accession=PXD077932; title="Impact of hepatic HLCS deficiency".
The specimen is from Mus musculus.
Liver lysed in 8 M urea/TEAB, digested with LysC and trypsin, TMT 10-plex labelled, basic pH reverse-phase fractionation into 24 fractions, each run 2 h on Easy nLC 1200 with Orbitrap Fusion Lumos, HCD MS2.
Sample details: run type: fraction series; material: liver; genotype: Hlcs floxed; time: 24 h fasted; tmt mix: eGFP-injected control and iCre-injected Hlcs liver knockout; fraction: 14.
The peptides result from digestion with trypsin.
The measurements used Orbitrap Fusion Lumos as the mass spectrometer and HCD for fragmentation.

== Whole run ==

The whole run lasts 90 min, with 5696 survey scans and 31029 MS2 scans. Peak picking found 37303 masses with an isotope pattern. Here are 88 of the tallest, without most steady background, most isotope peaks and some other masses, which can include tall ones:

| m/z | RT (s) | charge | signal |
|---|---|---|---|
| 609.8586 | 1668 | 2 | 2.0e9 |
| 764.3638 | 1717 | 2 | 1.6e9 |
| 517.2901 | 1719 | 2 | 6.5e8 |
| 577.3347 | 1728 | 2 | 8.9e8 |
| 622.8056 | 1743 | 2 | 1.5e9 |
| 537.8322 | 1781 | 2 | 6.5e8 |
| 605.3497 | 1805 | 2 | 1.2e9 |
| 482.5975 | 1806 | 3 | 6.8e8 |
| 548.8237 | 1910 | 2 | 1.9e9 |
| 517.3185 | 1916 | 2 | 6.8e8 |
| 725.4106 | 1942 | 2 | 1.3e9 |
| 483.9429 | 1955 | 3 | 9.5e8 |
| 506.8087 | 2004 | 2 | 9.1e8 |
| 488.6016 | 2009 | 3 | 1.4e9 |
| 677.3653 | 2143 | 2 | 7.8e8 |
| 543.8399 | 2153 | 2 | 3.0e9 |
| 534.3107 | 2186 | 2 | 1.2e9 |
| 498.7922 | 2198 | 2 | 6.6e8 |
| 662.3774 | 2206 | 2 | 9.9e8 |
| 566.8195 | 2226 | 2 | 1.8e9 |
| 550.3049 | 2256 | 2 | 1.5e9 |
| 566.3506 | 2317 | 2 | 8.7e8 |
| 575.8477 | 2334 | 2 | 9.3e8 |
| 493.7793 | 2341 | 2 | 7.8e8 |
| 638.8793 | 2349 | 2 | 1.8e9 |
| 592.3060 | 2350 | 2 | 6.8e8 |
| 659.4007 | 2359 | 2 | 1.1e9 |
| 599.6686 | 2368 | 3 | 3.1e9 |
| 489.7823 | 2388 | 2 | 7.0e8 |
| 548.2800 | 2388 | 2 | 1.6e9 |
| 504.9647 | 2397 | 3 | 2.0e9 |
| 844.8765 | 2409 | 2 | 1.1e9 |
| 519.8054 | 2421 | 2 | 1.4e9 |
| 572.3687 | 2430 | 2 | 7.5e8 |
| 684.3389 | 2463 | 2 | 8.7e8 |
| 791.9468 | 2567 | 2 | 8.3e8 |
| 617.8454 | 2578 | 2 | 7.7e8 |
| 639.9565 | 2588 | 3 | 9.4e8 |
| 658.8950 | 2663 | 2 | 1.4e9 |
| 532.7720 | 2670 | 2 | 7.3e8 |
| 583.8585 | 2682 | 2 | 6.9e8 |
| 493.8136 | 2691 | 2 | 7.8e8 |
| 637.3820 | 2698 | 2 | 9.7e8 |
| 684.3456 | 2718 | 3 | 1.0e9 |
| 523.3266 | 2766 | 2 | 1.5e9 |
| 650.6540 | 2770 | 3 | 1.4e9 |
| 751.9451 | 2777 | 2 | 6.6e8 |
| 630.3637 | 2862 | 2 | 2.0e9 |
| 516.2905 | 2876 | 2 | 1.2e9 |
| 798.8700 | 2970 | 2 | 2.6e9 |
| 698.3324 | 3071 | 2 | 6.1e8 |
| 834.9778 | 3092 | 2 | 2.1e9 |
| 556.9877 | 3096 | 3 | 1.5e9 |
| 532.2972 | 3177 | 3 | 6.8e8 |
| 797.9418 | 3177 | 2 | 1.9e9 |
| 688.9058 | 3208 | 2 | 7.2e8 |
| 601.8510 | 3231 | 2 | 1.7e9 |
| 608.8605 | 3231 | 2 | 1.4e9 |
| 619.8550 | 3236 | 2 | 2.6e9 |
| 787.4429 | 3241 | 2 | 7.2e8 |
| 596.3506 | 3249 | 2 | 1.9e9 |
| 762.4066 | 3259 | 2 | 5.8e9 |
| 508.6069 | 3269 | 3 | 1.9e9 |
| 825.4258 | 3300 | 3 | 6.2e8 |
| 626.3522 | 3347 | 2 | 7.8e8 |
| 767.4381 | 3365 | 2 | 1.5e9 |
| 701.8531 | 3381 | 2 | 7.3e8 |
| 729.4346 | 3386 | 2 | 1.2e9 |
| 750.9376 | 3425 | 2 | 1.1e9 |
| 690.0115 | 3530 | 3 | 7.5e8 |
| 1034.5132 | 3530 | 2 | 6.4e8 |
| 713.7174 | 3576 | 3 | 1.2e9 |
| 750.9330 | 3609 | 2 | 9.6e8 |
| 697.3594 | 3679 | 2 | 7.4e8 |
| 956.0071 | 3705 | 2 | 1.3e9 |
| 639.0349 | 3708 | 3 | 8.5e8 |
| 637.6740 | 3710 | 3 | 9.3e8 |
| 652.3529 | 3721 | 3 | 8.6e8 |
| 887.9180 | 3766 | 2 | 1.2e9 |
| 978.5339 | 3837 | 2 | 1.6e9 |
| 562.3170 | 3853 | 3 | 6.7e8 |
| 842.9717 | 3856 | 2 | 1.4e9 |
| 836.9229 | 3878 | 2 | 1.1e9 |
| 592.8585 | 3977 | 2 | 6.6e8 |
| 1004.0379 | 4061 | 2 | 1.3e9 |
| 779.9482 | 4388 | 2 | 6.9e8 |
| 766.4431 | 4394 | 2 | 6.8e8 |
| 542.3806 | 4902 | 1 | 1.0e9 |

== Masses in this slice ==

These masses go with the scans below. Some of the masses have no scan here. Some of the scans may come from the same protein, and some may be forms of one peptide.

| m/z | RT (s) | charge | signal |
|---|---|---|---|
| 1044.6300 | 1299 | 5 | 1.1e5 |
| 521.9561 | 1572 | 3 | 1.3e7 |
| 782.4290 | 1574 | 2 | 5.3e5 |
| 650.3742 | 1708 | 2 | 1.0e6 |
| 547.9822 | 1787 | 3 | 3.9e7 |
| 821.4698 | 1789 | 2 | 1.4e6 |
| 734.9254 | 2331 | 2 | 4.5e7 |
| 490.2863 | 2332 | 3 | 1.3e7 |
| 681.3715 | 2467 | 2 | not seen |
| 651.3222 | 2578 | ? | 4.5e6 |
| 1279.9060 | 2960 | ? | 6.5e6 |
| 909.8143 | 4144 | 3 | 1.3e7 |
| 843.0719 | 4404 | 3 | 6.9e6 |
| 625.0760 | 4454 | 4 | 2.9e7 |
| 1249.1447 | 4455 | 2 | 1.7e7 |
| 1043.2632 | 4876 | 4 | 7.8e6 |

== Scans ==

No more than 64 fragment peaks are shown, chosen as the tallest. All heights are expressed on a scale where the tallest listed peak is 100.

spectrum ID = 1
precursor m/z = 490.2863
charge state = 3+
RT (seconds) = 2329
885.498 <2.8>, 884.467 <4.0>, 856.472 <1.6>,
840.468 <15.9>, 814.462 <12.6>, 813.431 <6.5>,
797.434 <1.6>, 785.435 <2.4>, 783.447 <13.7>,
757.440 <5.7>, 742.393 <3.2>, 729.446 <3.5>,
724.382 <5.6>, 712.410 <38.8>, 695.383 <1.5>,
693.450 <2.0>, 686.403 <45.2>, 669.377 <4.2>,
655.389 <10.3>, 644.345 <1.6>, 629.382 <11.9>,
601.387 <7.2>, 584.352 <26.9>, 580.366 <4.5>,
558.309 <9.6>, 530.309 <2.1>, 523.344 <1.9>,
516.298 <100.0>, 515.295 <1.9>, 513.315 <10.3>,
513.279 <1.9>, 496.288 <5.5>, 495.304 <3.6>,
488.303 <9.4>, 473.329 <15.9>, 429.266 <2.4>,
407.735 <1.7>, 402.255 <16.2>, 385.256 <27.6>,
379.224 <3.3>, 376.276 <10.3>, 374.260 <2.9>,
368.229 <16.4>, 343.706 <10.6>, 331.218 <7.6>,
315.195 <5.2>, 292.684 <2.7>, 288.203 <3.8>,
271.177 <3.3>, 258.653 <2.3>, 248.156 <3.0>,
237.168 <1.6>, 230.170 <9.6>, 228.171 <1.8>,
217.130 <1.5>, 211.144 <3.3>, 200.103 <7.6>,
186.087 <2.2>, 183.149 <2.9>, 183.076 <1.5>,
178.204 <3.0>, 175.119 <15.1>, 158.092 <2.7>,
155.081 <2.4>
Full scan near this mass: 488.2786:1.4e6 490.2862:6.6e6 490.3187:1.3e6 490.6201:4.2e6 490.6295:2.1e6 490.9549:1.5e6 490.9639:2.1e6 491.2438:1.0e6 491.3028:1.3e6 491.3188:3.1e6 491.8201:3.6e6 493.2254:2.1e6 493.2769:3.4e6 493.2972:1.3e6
Call: [+229.1629]-TANLGAGAAQPLR (almost certain)
Identified fragments: 175.12 [y(1)], 288.20 [y(2)], 385.26 [y(3)], 513.32 [y(4)], 584.35 [y(5)], 655.39 [y(6)], 712.41 [y(7)], 783.45 [y(8)], 840.47 [y(9)], 331.22 [b(1)], 402.26 [b(2)], 516.30 [b(3)], 629.38 [b(4)], 686.40 [b(5)], 757.44 [b(6)], 814.46 [b(7)], 885.50 [b(8)], 158.09 [y(1)-NH3], 271.18 [y(2)-NH3], 368.23 [y(3)-NH3], 495.30 [y(4)-H2O], 496.29 [y(4)-NH3], 695.38 [y(7)-NH3], 669.38 [b(5)-NH3], 797.43 [b(7)-NH3], 374.26 [a(2)], 488.30 [a(3)], 601.39 [a(4)], 729.45 [a(6)], 183.15 [internal PL-CO], 186.09 [internal AN], 200.10 [internal AQ], 211.14 [internal PL], 230.17 [whole tag]

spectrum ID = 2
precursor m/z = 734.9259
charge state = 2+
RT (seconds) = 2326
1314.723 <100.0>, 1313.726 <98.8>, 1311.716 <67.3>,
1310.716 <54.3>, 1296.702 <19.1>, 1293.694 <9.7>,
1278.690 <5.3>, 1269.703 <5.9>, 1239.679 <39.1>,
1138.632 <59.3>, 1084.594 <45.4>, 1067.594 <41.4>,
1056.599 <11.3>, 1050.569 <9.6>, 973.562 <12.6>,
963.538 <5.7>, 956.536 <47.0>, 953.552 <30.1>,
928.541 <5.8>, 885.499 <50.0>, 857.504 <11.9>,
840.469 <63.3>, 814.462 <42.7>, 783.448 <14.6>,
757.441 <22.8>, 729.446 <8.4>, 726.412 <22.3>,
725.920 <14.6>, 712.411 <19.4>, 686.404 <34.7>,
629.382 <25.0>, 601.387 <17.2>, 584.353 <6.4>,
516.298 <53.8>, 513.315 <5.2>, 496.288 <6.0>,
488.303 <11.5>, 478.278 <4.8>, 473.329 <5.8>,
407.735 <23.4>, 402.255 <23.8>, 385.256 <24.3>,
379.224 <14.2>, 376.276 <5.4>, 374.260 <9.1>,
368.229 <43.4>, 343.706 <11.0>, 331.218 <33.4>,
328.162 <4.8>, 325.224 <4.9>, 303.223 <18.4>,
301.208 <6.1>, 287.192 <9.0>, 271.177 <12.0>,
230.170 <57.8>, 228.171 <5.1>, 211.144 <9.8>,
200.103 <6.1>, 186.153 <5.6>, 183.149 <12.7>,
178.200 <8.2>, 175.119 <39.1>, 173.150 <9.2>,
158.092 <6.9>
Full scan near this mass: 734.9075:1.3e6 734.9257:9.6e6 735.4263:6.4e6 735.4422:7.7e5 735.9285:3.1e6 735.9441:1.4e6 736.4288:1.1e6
Same neutral mass as scan 1, in a different charge state and at about the same time. The peaks in common include scan 1's b(8), y(1), y(3), y(4), y(5), y(7), y(8) and y(9).
Call: [+229.1629]-TANLGAGAAQPLR (almost certain)
Identified fragments: 175.12 [y(1)], 385.26 [y(3)], 513.32 [y(4)], 584.35 [y(5)], 712.41 [y(7)], 783.45 [y(8)], 840.47 [y(9)], 953.55 [y(10)], 1067.59 [y(11)], 1138.63 [y(12)], 331.22 [b(1)], 402.26 [b(2)], 516.30 [b(3)], 629.38 [b(4)], 686.40 [b(5)], 757.44 [b(6)], 814.46 [b(7)], 885.50 [b(8)], 956.54 [b(9)], 1084.59 [b(10)], 158.09 [y(1)-NH3], 271.18 [y(2)-NH3], 368.23 [y(3)-NH3], 496.29 [y(4)-NH3], 1050.57 [y(11)-NH3], 303.22 [a(1)], 374.26 [a(2)], 488.30 [a(3)], 601.39 [a(4)], 729.45 [a(6)], 857.50 [a(8)], 928.54 [a(9)], 1056.60 [a(10)], 725.92 [prec-H2O^2+], 726.41 [prec-NH3^2+], 183.15 [internal PL-CO], 200.10 [internal AQ], 211.14 [internal PL], 328.16 [internal GAAQ], 230.17 [whole tag]

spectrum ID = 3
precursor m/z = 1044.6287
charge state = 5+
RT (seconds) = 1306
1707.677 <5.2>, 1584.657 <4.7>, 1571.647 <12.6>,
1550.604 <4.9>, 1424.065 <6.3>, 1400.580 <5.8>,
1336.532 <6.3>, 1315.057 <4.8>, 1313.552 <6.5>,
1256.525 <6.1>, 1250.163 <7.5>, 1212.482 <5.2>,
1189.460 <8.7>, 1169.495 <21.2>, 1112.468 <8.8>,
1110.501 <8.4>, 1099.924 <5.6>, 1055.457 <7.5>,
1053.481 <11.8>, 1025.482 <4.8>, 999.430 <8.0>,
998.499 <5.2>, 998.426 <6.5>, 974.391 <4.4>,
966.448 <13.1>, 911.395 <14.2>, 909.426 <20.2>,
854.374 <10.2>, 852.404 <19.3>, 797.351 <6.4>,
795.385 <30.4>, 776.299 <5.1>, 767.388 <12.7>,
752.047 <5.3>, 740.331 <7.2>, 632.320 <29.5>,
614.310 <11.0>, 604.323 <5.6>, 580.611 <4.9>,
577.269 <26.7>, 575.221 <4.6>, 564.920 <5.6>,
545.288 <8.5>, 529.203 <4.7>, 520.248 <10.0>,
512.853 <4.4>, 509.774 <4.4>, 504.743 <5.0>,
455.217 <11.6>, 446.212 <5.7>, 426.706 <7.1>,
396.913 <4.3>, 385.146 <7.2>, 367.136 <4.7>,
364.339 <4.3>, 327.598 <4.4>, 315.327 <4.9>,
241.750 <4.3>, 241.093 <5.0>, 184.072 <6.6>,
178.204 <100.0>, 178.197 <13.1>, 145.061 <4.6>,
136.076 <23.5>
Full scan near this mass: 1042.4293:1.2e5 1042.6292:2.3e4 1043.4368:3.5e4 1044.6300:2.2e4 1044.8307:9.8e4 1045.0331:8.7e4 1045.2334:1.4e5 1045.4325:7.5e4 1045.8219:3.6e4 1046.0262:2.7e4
Call: unknown

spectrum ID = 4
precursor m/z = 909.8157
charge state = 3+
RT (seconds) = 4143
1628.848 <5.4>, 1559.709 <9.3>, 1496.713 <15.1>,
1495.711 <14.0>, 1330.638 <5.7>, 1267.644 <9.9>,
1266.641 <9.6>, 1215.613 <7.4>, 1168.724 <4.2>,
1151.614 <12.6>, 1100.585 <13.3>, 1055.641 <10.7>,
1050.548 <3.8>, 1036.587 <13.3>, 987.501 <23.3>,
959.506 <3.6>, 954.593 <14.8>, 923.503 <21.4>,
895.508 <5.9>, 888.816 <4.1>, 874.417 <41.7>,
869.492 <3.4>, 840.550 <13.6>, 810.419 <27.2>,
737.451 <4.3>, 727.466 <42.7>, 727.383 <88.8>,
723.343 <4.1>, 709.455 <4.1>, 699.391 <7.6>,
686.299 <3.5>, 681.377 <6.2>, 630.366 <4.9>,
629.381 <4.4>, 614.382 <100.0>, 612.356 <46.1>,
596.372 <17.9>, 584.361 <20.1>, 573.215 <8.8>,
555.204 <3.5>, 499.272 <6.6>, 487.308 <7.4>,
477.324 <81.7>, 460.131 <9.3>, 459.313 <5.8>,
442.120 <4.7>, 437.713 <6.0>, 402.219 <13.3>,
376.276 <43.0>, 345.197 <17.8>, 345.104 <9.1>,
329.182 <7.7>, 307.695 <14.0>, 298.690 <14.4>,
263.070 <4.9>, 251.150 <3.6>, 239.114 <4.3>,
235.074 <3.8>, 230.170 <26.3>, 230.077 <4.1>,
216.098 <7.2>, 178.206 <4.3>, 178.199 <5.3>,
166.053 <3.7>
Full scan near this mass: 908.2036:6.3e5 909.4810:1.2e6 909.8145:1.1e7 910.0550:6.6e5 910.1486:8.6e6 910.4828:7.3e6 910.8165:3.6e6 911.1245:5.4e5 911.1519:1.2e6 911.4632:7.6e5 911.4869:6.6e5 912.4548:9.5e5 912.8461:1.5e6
Call: [+229.1629]-DGPLN[+0.9840]M[+15.9949]ILDDGGDLTNLIHTK[+229.1629] (almost certain)
Identified fragments: 376.28 [y(1)], 477.32 [y(2)], 614.38 [y(3)], 307.70 [y(3)^2+], 727.47 [y(4)], 840.55 [y(5)], 954.59 [y(6)], 1055.64 [y(7)], 1168.72 [y(8)], 345.20 [b(1)], 402.22 [b(2)], 499.27 [b(3)], 612.36 [b(4)], 727.38 [b(5)], 874.42 [b(6)], 987.50 [b(7)], 1100.59 [b(8)], 1215.61 [b(9)], 1330.64 [b(10)], 1559.71 [b(13)], 459.31 [y(2)-H2O], 596.37 [y(3)-H2O], 298.69 [y(3)-H2O^2+], 709.46 [y(4)-H2O], 810.42 [b(6)-CH4SO], 923.50 [b(7)-CH4SO], 1036.59 [b(8)-CH4SO], 1151.61 [b(9)-CH4SO], 1266.64 [b(10)-CH4SO], 1495.71 [b(13)-CH4SO], 584.36 [a(4)], 699.39 [a(5)], 959.51 [a(7)], 216.10 [internal TN], 230.08 [internal DGG], 235.07 [internal N[+0.9840]M[+15.9949]-CO], 239.11 [internal HT], 251.15 [internal IH], 263.07 [internal N[+0.9840]M[+15.9949]], 329.18 [internal LTN], 345.10 [internal DDGG], 230.17 [whole tag], 1267.64 [b(10)-CH4SO M+1], 1496.71 [b(13)-CH4SO M+1]

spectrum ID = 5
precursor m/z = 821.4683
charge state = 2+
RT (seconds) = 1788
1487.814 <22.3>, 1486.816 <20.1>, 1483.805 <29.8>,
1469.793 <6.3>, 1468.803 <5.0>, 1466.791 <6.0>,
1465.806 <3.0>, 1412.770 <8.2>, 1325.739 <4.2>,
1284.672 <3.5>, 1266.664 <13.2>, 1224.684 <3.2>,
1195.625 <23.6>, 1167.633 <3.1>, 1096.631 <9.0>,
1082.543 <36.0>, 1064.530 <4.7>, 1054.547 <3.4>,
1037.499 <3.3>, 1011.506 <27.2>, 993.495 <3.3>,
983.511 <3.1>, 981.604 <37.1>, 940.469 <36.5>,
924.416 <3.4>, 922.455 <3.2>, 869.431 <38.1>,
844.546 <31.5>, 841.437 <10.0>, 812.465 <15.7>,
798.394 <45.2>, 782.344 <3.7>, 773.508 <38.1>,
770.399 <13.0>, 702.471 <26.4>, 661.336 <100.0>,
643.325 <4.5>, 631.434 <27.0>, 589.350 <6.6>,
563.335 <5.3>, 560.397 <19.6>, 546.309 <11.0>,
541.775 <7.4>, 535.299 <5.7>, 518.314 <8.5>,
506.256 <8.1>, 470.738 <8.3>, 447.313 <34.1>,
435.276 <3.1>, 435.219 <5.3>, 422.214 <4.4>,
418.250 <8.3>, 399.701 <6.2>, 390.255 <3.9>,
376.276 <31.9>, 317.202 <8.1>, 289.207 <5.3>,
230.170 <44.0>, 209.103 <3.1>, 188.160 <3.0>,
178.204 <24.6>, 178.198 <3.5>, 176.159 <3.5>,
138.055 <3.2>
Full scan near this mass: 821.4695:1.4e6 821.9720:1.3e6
Call: [+229.1629]-STQDHAAAAIAK[+229.1629] (almost certain)
Identified fragments: 376.28 [y(1)], 447.31 [y(2)], 560.40 [y(3)], 631.43 [y(4)], 702.47 [y(5)], 773.51 [y(6)], 844.55 [y(7)], 981.60 [y(8)], 1096.63 [y(9)], 1224.68 [y(10)], 1325.74 [y(11)], 317.20 [b(1)], 418.25 [b(2)], 546.31 [b(3)], 661.34 [b(4)], 798.39 [b(5)], 869.43 [b(6)], 435.22 [b(6)^2+], 940.47 [b(7)], 470.74 [b(7)^2+], 1011.51 [b(8)], 506.26 [b(8)^2+], 1082.54 [b(9)], 541.78 [b(9)^2+], 1195.63 [b(10)], 1266.66 [b(11)], 643.33 [b(4)-H2O], 922.46 [b(7)-H2O], 993.50 [b(8)-H2O], 1064.53 [b(9)-H2O], 289.21 [a(1)], 390.26 [a(2)], 518.31 [a(3)], 770.40 [a(5)], 841.44 [a(6)], 983.51 [a(8)], 1054.55 [a(9)], 1167.63 [a(10)], 812.47 [prec-H2O^2+], 209.10 [internal HA], 230.17 [whole tag]

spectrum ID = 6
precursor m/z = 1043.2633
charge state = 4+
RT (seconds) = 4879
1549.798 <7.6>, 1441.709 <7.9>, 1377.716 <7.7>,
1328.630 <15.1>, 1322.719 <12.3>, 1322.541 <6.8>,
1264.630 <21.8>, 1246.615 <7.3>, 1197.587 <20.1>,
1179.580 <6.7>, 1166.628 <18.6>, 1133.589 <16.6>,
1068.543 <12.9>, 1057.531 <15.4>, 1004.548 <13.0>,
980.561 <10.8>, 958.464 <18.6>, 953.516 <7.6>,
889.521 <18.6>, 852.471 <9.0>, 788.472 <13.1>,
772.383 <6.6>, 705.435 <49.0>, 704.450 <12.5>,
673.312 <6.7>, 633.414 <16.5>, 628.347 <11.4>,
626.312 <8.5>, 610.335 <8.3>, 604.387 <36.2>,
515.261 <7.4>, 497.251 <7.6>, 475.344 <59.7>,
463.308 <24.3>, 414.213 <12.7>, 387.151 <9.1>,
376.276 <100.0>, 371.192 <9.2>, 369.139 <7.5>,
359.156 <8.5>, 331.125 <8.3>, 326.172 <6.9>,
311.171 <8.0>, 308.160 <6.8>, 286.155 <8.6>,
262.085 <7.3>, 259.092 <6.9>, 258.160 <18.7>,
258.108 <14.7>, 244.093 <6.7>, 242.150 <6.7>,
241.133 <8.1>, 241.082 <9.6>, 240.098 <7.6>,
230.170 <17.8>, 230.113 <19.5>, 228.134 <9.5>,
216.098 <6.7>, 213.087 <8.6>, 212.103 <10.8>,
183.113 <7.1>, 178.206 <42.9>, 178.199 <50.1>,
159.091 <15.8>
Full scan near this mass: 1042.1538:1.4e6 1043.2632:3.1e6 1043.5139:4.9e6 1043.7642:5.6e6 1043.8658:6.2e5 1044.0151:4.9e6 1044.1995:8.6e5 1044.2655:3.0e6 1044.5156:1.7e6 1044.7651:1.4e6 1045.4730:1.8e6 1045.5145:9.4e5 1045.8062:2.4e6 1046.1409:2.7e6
Call: WVQTLSDQVQEELQSSQVTQELTALMEDTM[+15.9949]TEVK[+229.1629] (highly likely)
Identified fragments: 376.28 [y(1)], 475.34 [y(2)], 604.39 [y(3)], 705.44 [y(4)], 852.47 [y(5)], 953.52 [y(6)], 1068.54 [y(7)], 1197.59 [y(8)], 1328.63 [y(9)], 1441.71 [y(10)], 286.16 [b(2)], 414.21 [b(3)], 515.26 [b(4)], 628.35 [b(5)], 958.46 [b(8)], 1057.53 [b(9)], 788.47 [y(5)-CH4SO], 889.52 [y(6)-CH4SO], 1004.55 [y(7)-CH4SO], 1133.59 [y(8)-CH4SO], 1179.58 [y(8)-H2O], 1264.63 [y(9)-CH4SO], 1377.72 [y(10)-CH4SO], 1549.80 [y(12)-CH4SO], 497.25 [b(4)-H2O], 610.34 [b(5)-H2O], 258.16 [a(2)], 212.10 [internal QT-H2O], 216.10 [internal QS], 228.13 [internal VQ], 230.11 [internal QT], 240.10 [internal QE-H2O], 241.08 [internal EE-H2O], 242.15 [internal LQ], 244.09 [internal DQ], 258.11 [internal QE], 259.09 [internal EE], 331.13 [internal SDQ], 359.16 [internal TQE], 369.14 [internal QEE-H2O], 371.19 [internal ELQ], 387.15 [internal QEE], 159.09 [immonium W], 230.17 [whole tag]

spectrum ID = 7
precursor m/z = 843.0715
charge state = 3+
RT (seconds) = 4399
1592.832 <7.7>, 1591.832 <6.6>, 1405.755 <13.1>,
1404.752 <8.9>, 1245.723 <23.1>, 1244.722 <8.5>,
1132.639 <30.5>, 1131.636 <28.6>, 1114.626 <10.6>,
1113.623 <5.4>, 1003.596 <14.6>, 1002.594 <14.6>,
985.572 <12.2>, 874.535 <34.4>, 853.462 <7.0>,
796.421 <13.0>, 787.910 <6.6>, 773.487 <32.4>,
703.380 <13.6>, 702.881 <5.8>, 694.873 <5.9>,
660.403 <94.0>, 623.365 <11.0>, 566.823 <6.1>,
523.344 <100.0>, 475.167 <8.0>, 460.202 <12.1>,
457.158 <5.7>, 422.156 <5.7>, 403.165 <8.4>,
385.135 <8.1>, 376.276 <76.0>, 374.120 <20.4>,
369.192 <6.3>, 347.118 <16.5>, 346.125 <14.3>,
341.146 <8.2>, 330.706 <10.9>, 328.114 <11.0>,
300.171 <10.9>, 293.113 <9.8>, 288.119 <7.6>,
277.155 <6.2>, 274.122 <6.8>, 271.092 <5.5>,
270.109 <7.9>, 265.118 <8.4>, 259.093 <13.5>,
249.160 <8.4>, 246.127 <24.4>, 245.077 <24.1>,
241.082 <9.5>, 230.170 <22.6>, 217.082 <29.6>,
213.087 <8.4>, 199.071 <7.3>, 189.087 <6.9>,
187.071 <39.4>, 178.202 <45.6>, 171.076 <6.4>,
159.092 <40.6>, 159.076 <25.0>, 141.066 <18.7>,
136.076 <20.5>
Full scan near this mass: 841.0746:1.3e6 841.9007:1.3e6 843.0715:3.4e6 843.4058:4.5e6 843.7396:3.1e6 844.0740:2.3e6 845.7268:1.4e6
Call: GETDEEYLWC[+57.0215]IEQTLHFK[+229.1629] (almost certain)
Identified fragments: 376.28 [y(1)], 523.34 [y(2)], 660.40 [y(3)], 330.71 [y(3)^2+], 773.49 [y(4)], 874.54 [y(5)], 1002.59 [y(6)], 1131.64 [y(7)], 1244.72 [y(8)], 1404.75 [y(9)], 702.88 [y(9)^2+], 187.07 [b(2)], 288.12 [b(3)], 985.57 [y(6)-NH3], 1113.62 [y(7)-H2O], 270.11 [b(3)-H2O], 385.14 [b(4)-H2O], 159.08 [a(2)], 189.09 [internal TD-CO], 199.07 [internal TD-H2O], 217.08 [internal TD], 241.08 [internal EE-H2O], 245.08 [internal DE], 246.13 [internal C[+57.0215]I-CO], 249.16 [internal YL-CO], 259.09 [internal EE], 265.12 [internal EY-CO], 274.12 [internal C[+57.0215]I], 277.16 [internal YL], 293.11 [internal EY], 300.17 [internal LW], 328.11 [internal ETD-H2O], 346.13 [internal ETD], 347.12 [internal WC[+57.0215]], 374.12 [internal DEE], 403.17 [internal C[+57.0215]IE], 422.16 [internal EEY], 460.20 [internal LWC[+57.0215]], 475.17 [internal ETDE], 136.08 [immonium Y], 159.09 [immonium W], 230.17 [whole tag], 1003.60 [y(6) M+1], 1132.64 [y(7) M+1], 1405.76 [y(9) M+1]

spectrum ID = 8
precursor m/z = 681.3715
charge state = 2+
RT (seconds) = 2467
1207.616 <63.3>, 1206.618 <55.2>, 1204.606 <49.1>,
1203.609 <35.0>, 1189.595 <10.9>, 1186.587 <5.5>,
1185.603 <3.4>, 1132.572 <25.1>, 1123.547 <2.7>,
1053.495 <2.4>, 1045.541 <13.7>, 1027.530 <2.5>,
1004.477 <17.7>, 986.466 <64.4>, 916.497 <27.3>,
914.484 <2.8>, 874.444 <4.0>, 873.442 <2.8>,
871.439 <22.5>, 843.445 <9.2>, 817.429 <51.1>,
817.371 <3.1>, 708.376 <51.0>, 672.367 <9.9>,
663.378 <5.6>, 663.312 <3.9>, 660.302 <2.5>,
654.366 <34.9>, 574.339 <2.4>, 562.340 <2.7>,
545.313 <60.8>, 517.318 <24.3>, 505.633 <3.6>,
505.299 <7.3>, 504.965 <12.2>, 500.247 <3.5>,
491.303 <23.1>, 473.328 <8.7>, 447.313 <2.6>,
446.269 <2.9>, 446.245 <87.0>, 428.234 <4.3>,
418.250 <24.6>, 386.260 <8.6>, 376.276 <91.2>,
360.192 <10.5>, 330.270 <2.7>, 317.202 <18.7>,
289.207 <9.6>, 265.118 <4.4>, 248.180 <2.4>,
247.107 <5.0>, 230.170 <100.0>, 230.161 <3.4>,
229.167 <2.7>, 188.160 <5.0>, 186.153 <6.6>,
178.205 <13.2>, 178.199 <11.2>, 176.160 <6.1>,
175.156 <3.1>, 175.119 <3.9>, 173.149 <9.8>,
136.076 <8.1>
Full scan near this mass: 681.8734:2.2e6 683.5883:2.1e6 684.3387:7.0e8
Call: [+229.1629]-SEVYYDK[+229.1629] (almost certain)
Identified fragments: 376.28 [y(1)], 491.30 [y(2)], 654.37 [y(3)], 817.43 [y(4)], 916.50 [y(5)], 1045.54 [y(6)], 317.20 [b(1)], 446.25 [b(2)], 545.31 [b(3)], 708.38 [b(4)], 871.44 [b(5)], 986.47 [b(6)], 1027.53 [y(6)-H2O], 428.23 [b(2)-H2O], 289.21 [a(1)], 418.25 [a(2)], 517.32 [a(3)], 843.45 [a(5)], 672.37 [prec-H2O^2+], 136.08 [immonium Y], 230.17 [whole tag]

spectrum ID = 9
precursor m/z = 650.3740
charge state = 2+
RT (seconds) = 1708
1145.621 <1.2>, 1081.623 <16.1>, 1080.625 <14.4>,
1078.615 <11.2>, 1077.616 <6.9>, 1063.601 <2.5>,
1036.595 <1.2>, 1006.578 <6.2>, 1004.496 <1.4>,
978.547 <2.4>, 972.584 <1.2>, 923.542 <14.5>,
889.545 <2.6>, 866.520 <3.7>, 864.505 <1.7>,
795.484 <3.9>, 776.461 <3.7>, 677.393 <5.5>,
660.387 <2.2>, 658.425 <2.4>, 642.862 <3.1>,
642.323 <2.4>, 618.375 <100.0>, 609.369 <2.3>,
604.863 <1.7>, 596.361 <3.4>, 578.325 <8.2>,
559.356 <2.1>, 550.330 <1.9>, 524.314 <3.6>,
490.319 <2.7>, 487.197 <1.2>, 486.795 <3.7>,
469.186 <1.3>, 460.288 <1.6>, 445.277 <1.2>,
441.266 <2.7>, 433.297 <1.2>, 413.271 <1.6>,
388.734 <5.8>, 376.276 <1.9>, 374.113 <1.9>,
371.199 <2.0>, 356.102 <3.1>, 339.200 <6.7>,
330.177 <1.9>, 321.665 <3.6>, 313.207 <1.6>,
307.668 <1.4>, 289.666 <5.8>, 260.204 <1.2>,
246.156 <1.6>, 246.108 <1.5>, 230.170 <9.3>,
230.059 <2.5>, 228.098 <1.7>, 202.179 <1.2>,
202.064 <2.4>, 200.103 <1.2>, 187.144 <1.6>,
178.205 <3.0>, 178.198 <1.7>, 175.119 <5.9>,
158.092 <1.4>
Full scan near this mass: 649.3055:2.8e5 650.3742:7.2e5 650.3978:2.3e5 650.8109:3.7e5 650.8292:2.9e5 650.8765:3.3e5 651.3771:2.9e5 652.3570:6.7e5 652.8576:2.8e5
Call: [+229.1629]-M[+15.9949]GAHVVLTAR (highly likely)
Identified fragments: 175.12 [y(1)], 246.16 [y(2)], 460.29 [y(4)], 559.36 [y(5)], 658.43 [y(6)], 795.48 [y(7)], 866.52 [y(8)], 923.54 [y(9)], 642.32 [b(4)], 371.20 [b(5)^2+], 158.09 [y(1)-NH3], 330.18 [y(3)-NH3], 441.27 [b(3)-CH4SO], 578.33 [b(4)-CH4SO], 677.39 [b(5)-CH4SO], 776.46 [b(6)-CH4SO], 889.55 [b(7)-CH4SO], 618.38 [prec-CH4SO^2+], 230.17 [whole tag]

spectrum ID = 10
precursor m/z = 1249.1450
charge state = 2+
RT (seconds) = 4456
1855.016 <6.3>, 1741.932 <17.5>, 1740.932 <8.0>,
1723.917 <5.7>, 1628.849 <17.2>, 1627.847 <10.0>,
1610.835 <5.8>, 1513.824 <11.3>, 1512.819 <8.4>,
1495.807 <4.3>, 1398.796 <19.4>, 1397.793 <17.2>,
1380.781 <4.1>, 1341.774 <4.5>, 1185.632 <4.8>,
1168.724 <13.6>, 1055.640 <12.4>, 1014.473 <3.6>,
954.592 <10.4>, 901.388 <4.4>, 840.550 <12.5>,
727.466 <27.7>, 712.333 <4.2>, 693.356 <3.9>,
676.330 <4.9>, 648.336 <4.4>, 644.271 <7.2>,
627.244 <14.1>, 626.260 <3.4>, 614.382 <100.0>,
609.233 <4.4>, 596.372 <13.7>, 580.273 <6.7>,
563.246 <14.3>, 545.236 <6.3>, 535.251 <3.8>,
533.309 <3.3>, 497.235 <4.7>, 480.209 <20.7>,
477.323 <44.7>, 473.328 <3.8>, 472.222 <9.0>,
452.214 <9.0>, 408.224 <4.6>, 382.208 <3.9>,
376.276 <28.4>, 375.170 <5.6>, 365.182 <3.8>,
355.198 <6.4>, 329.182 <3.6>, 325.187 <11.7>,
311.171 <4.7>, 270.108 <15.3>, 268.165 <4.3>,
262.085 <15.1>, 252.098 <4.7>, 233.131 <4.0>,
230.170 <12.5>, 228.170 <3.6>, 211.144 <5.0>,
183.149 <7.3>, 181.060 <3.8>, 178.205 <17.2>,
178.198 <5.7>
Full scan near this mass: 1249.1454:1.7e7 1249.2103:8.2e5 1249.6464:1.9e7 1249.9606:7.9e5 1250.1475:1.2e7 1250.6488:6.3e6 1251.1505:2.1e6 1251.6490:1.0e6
Against scan 4, the neutral mass is about 230.15 Da lighter. Recurring here: scan 4's y(1), y(2), y(3), y(4), y(5), y(6), y(7) and y(8). Moved by the same mass: that scan's b(5) to 497.24, b(6) to 644.27.
Call: DGPLNM[+15.9949]ILDDGGDLTNLIHTK[+229.1629] (almost certain)
Identified fragments: 376.28 [y(1)], 477.32 [y(2)], 614.38 [y(3)], 727.47 [y(4)], 840.55 [y(5)], 954.59 [y(6)], 1055.64 [y(7)], 1168.72 [y(8)], 1397.79 [y(11)], 1512.82 [y(12)], 1627.85 [y(13)], 1740.93 [y(14)], 270.11 [b(3)], 497.24 [b(5)], 644.27 [b(6)], 596.37 [y(3)-H2O], 1495.81 [y(12)-NH3], 1610.84 [y(13)-NH3], 1723.92 [y(14)-NH3], 252.10 [b(3)-H2O], 365.18 [b(4)-H2O], 480.21 [b(5)-NH3], 580.27 [b(6)-CH4SO], 626.26 [b(6)-H2O], 627.24 [b(6)-NH3], 693.36 [b(7)-CH4SO], 183.15 [internal PL-CO], 211.14 [internal PL], 262.09 [internal NM[+15.9949]], 268.17 [internal GPL], 311.17 [internal LTN-H2O], 325.19 [internal PLN], 329.18 [internal LTN], 375.17 [internal LNM[+15.9949]], 382.21 [internal GPLN], 472.22 [internal PLNM[+15.9949]], 230.17 [whole tag], 1398.80 [y(11) M+1], 1513.82 [y(12) M+1], 1628.85 [y(13) M+1]

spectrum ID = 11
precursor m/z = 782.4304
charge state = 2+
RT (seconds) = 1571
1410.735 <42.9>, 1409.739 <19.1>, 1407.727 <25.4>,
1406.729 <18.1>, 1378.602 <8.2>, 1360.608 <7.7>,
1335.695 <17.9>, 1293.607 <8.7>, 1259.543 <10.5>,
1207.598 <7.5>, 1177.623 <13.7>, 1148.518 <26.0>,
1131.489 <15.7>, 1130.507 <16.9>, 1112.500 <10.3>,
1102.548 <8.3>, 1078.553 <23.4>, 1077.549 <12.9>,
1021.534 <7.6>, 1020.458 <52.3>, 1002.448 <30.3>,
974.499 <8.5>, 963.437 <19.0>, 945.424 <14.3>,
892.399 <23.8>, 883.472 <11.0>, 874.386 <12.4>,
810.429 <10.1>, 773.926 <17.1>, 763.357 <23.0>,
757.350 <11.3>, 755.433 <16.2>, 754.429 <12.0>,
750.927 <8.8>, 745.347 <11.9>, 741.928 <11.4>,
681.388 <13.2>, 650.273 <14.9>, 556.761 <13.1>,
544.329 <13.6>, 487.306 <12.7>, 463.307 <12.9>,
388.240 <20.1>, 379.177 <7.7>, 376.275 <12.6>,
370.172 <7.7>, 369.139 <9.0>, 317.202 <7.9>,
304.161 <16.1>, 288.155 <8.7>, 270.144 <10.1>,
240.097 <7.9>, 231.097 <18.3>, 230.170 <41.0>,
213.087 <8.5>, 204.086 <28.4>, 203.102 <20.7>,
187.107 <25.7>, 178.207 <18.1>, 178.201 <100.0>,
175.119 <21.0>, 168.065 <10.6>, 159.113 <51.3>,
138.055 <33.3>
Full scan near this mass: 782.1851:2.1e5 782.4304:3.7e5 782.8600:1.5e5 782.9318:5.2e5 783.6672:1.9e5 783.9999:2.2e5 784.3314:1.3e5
Call: [+229.1629]-SAVGHEYQSK[+229.1629] (highly likely)
Identified fragments: 376.28 [y(1)], 463.31 [y(2)], 754.43 [y(4)], 883.47 [y(5)], 1077.55 [y(7)], 317.20 [b(1)], 388.24 [b(2)], 487.31 [b(3)], 544.33 [b(4)], 681.39 [b(5)], 810.43 [b(6)], 230.17 [whole tag]

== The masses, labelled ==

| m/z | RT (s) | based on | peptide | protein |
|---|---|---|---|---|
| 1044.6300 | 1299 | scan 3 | unknown | - |
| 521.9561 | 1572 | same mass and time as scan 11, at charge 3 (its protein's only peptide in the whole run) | [+229.1629]-SAVGHEYQSK[+229.1629] | Cttn (rests on one peptide) |
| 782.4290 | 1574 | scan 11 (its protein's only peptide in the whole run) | [+229.1629]-SAVGHEYQSK[+229.1629] | Cttn (rests on one peptide) |
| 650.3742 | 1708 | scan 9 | [+229.1629]-M[+15.9949]GAHVVLTAR | Hsd11b1 |
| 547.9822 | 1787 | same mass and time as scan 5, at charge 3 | [+229.1629]-STQDHAAAAIAK[+229.1629] | Ahcy |
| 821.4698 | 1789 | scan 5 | [+229.1629]-STQDHAAAAIAK[+229.1629] | Ahcy |
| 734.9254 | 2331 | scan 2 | [+229.1629]-TANLGAGAAQPLR | Apoe |
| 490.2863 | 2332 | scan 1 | [+229.1629]-TANLGAGAAQPLR | Apoe |
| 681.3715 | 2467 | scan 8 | [+229.1629]-SEVYYDK[+229.1629] | Hsd11b1 |
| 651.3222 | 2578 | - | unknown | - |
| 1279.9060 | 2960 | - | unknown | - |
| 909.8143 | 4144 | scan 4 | [+229.1629]-DGPLN[+0.9840]M[+15.9949]ILDDGGDLTNLIHTK[+229.1629] | Ahcy |
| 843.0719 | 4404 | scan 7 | GETDEEYLWC[+57.0215]IEQTLHFK[+229.1629] | Ahcy |
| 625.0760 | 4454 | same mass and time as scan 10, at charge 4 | DGPLNM[+15.9949]ILDDGGDLTNLIHTK[+229.1629] | Ahcy |
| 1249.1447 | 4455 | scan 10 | DGPLNM[+15.9949]ILDDGGDLTNLIHTK[+229.1629] | Ahcy |
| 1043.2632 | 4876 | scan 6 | WVQTLSDQVQEELQSSQVTQELTALMEDTM[+15.9949]TEVK[+229.1629] | Apoe |

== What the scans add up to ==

- Scans 1, 2 and 6: 2 peptides of Apolipoprotein E (Apoe, P08226). These scans cover residues 49-82 and 202-214 of its 311 residues.
- Scans 4, 5, 7 and 10: 3 peptides of Adenosylhomocysteinase (Ahcy, P50247). These scans cover residues 83-94 and 104-142 of its 432 residues.
- Scans 8 and 9: 2 peptides of 11-beta-hydroxysteroid dehydrogenase 1 (Hsd11b1, P50172). These scans cover residues 57-66 and 254-260 of its 292 residues.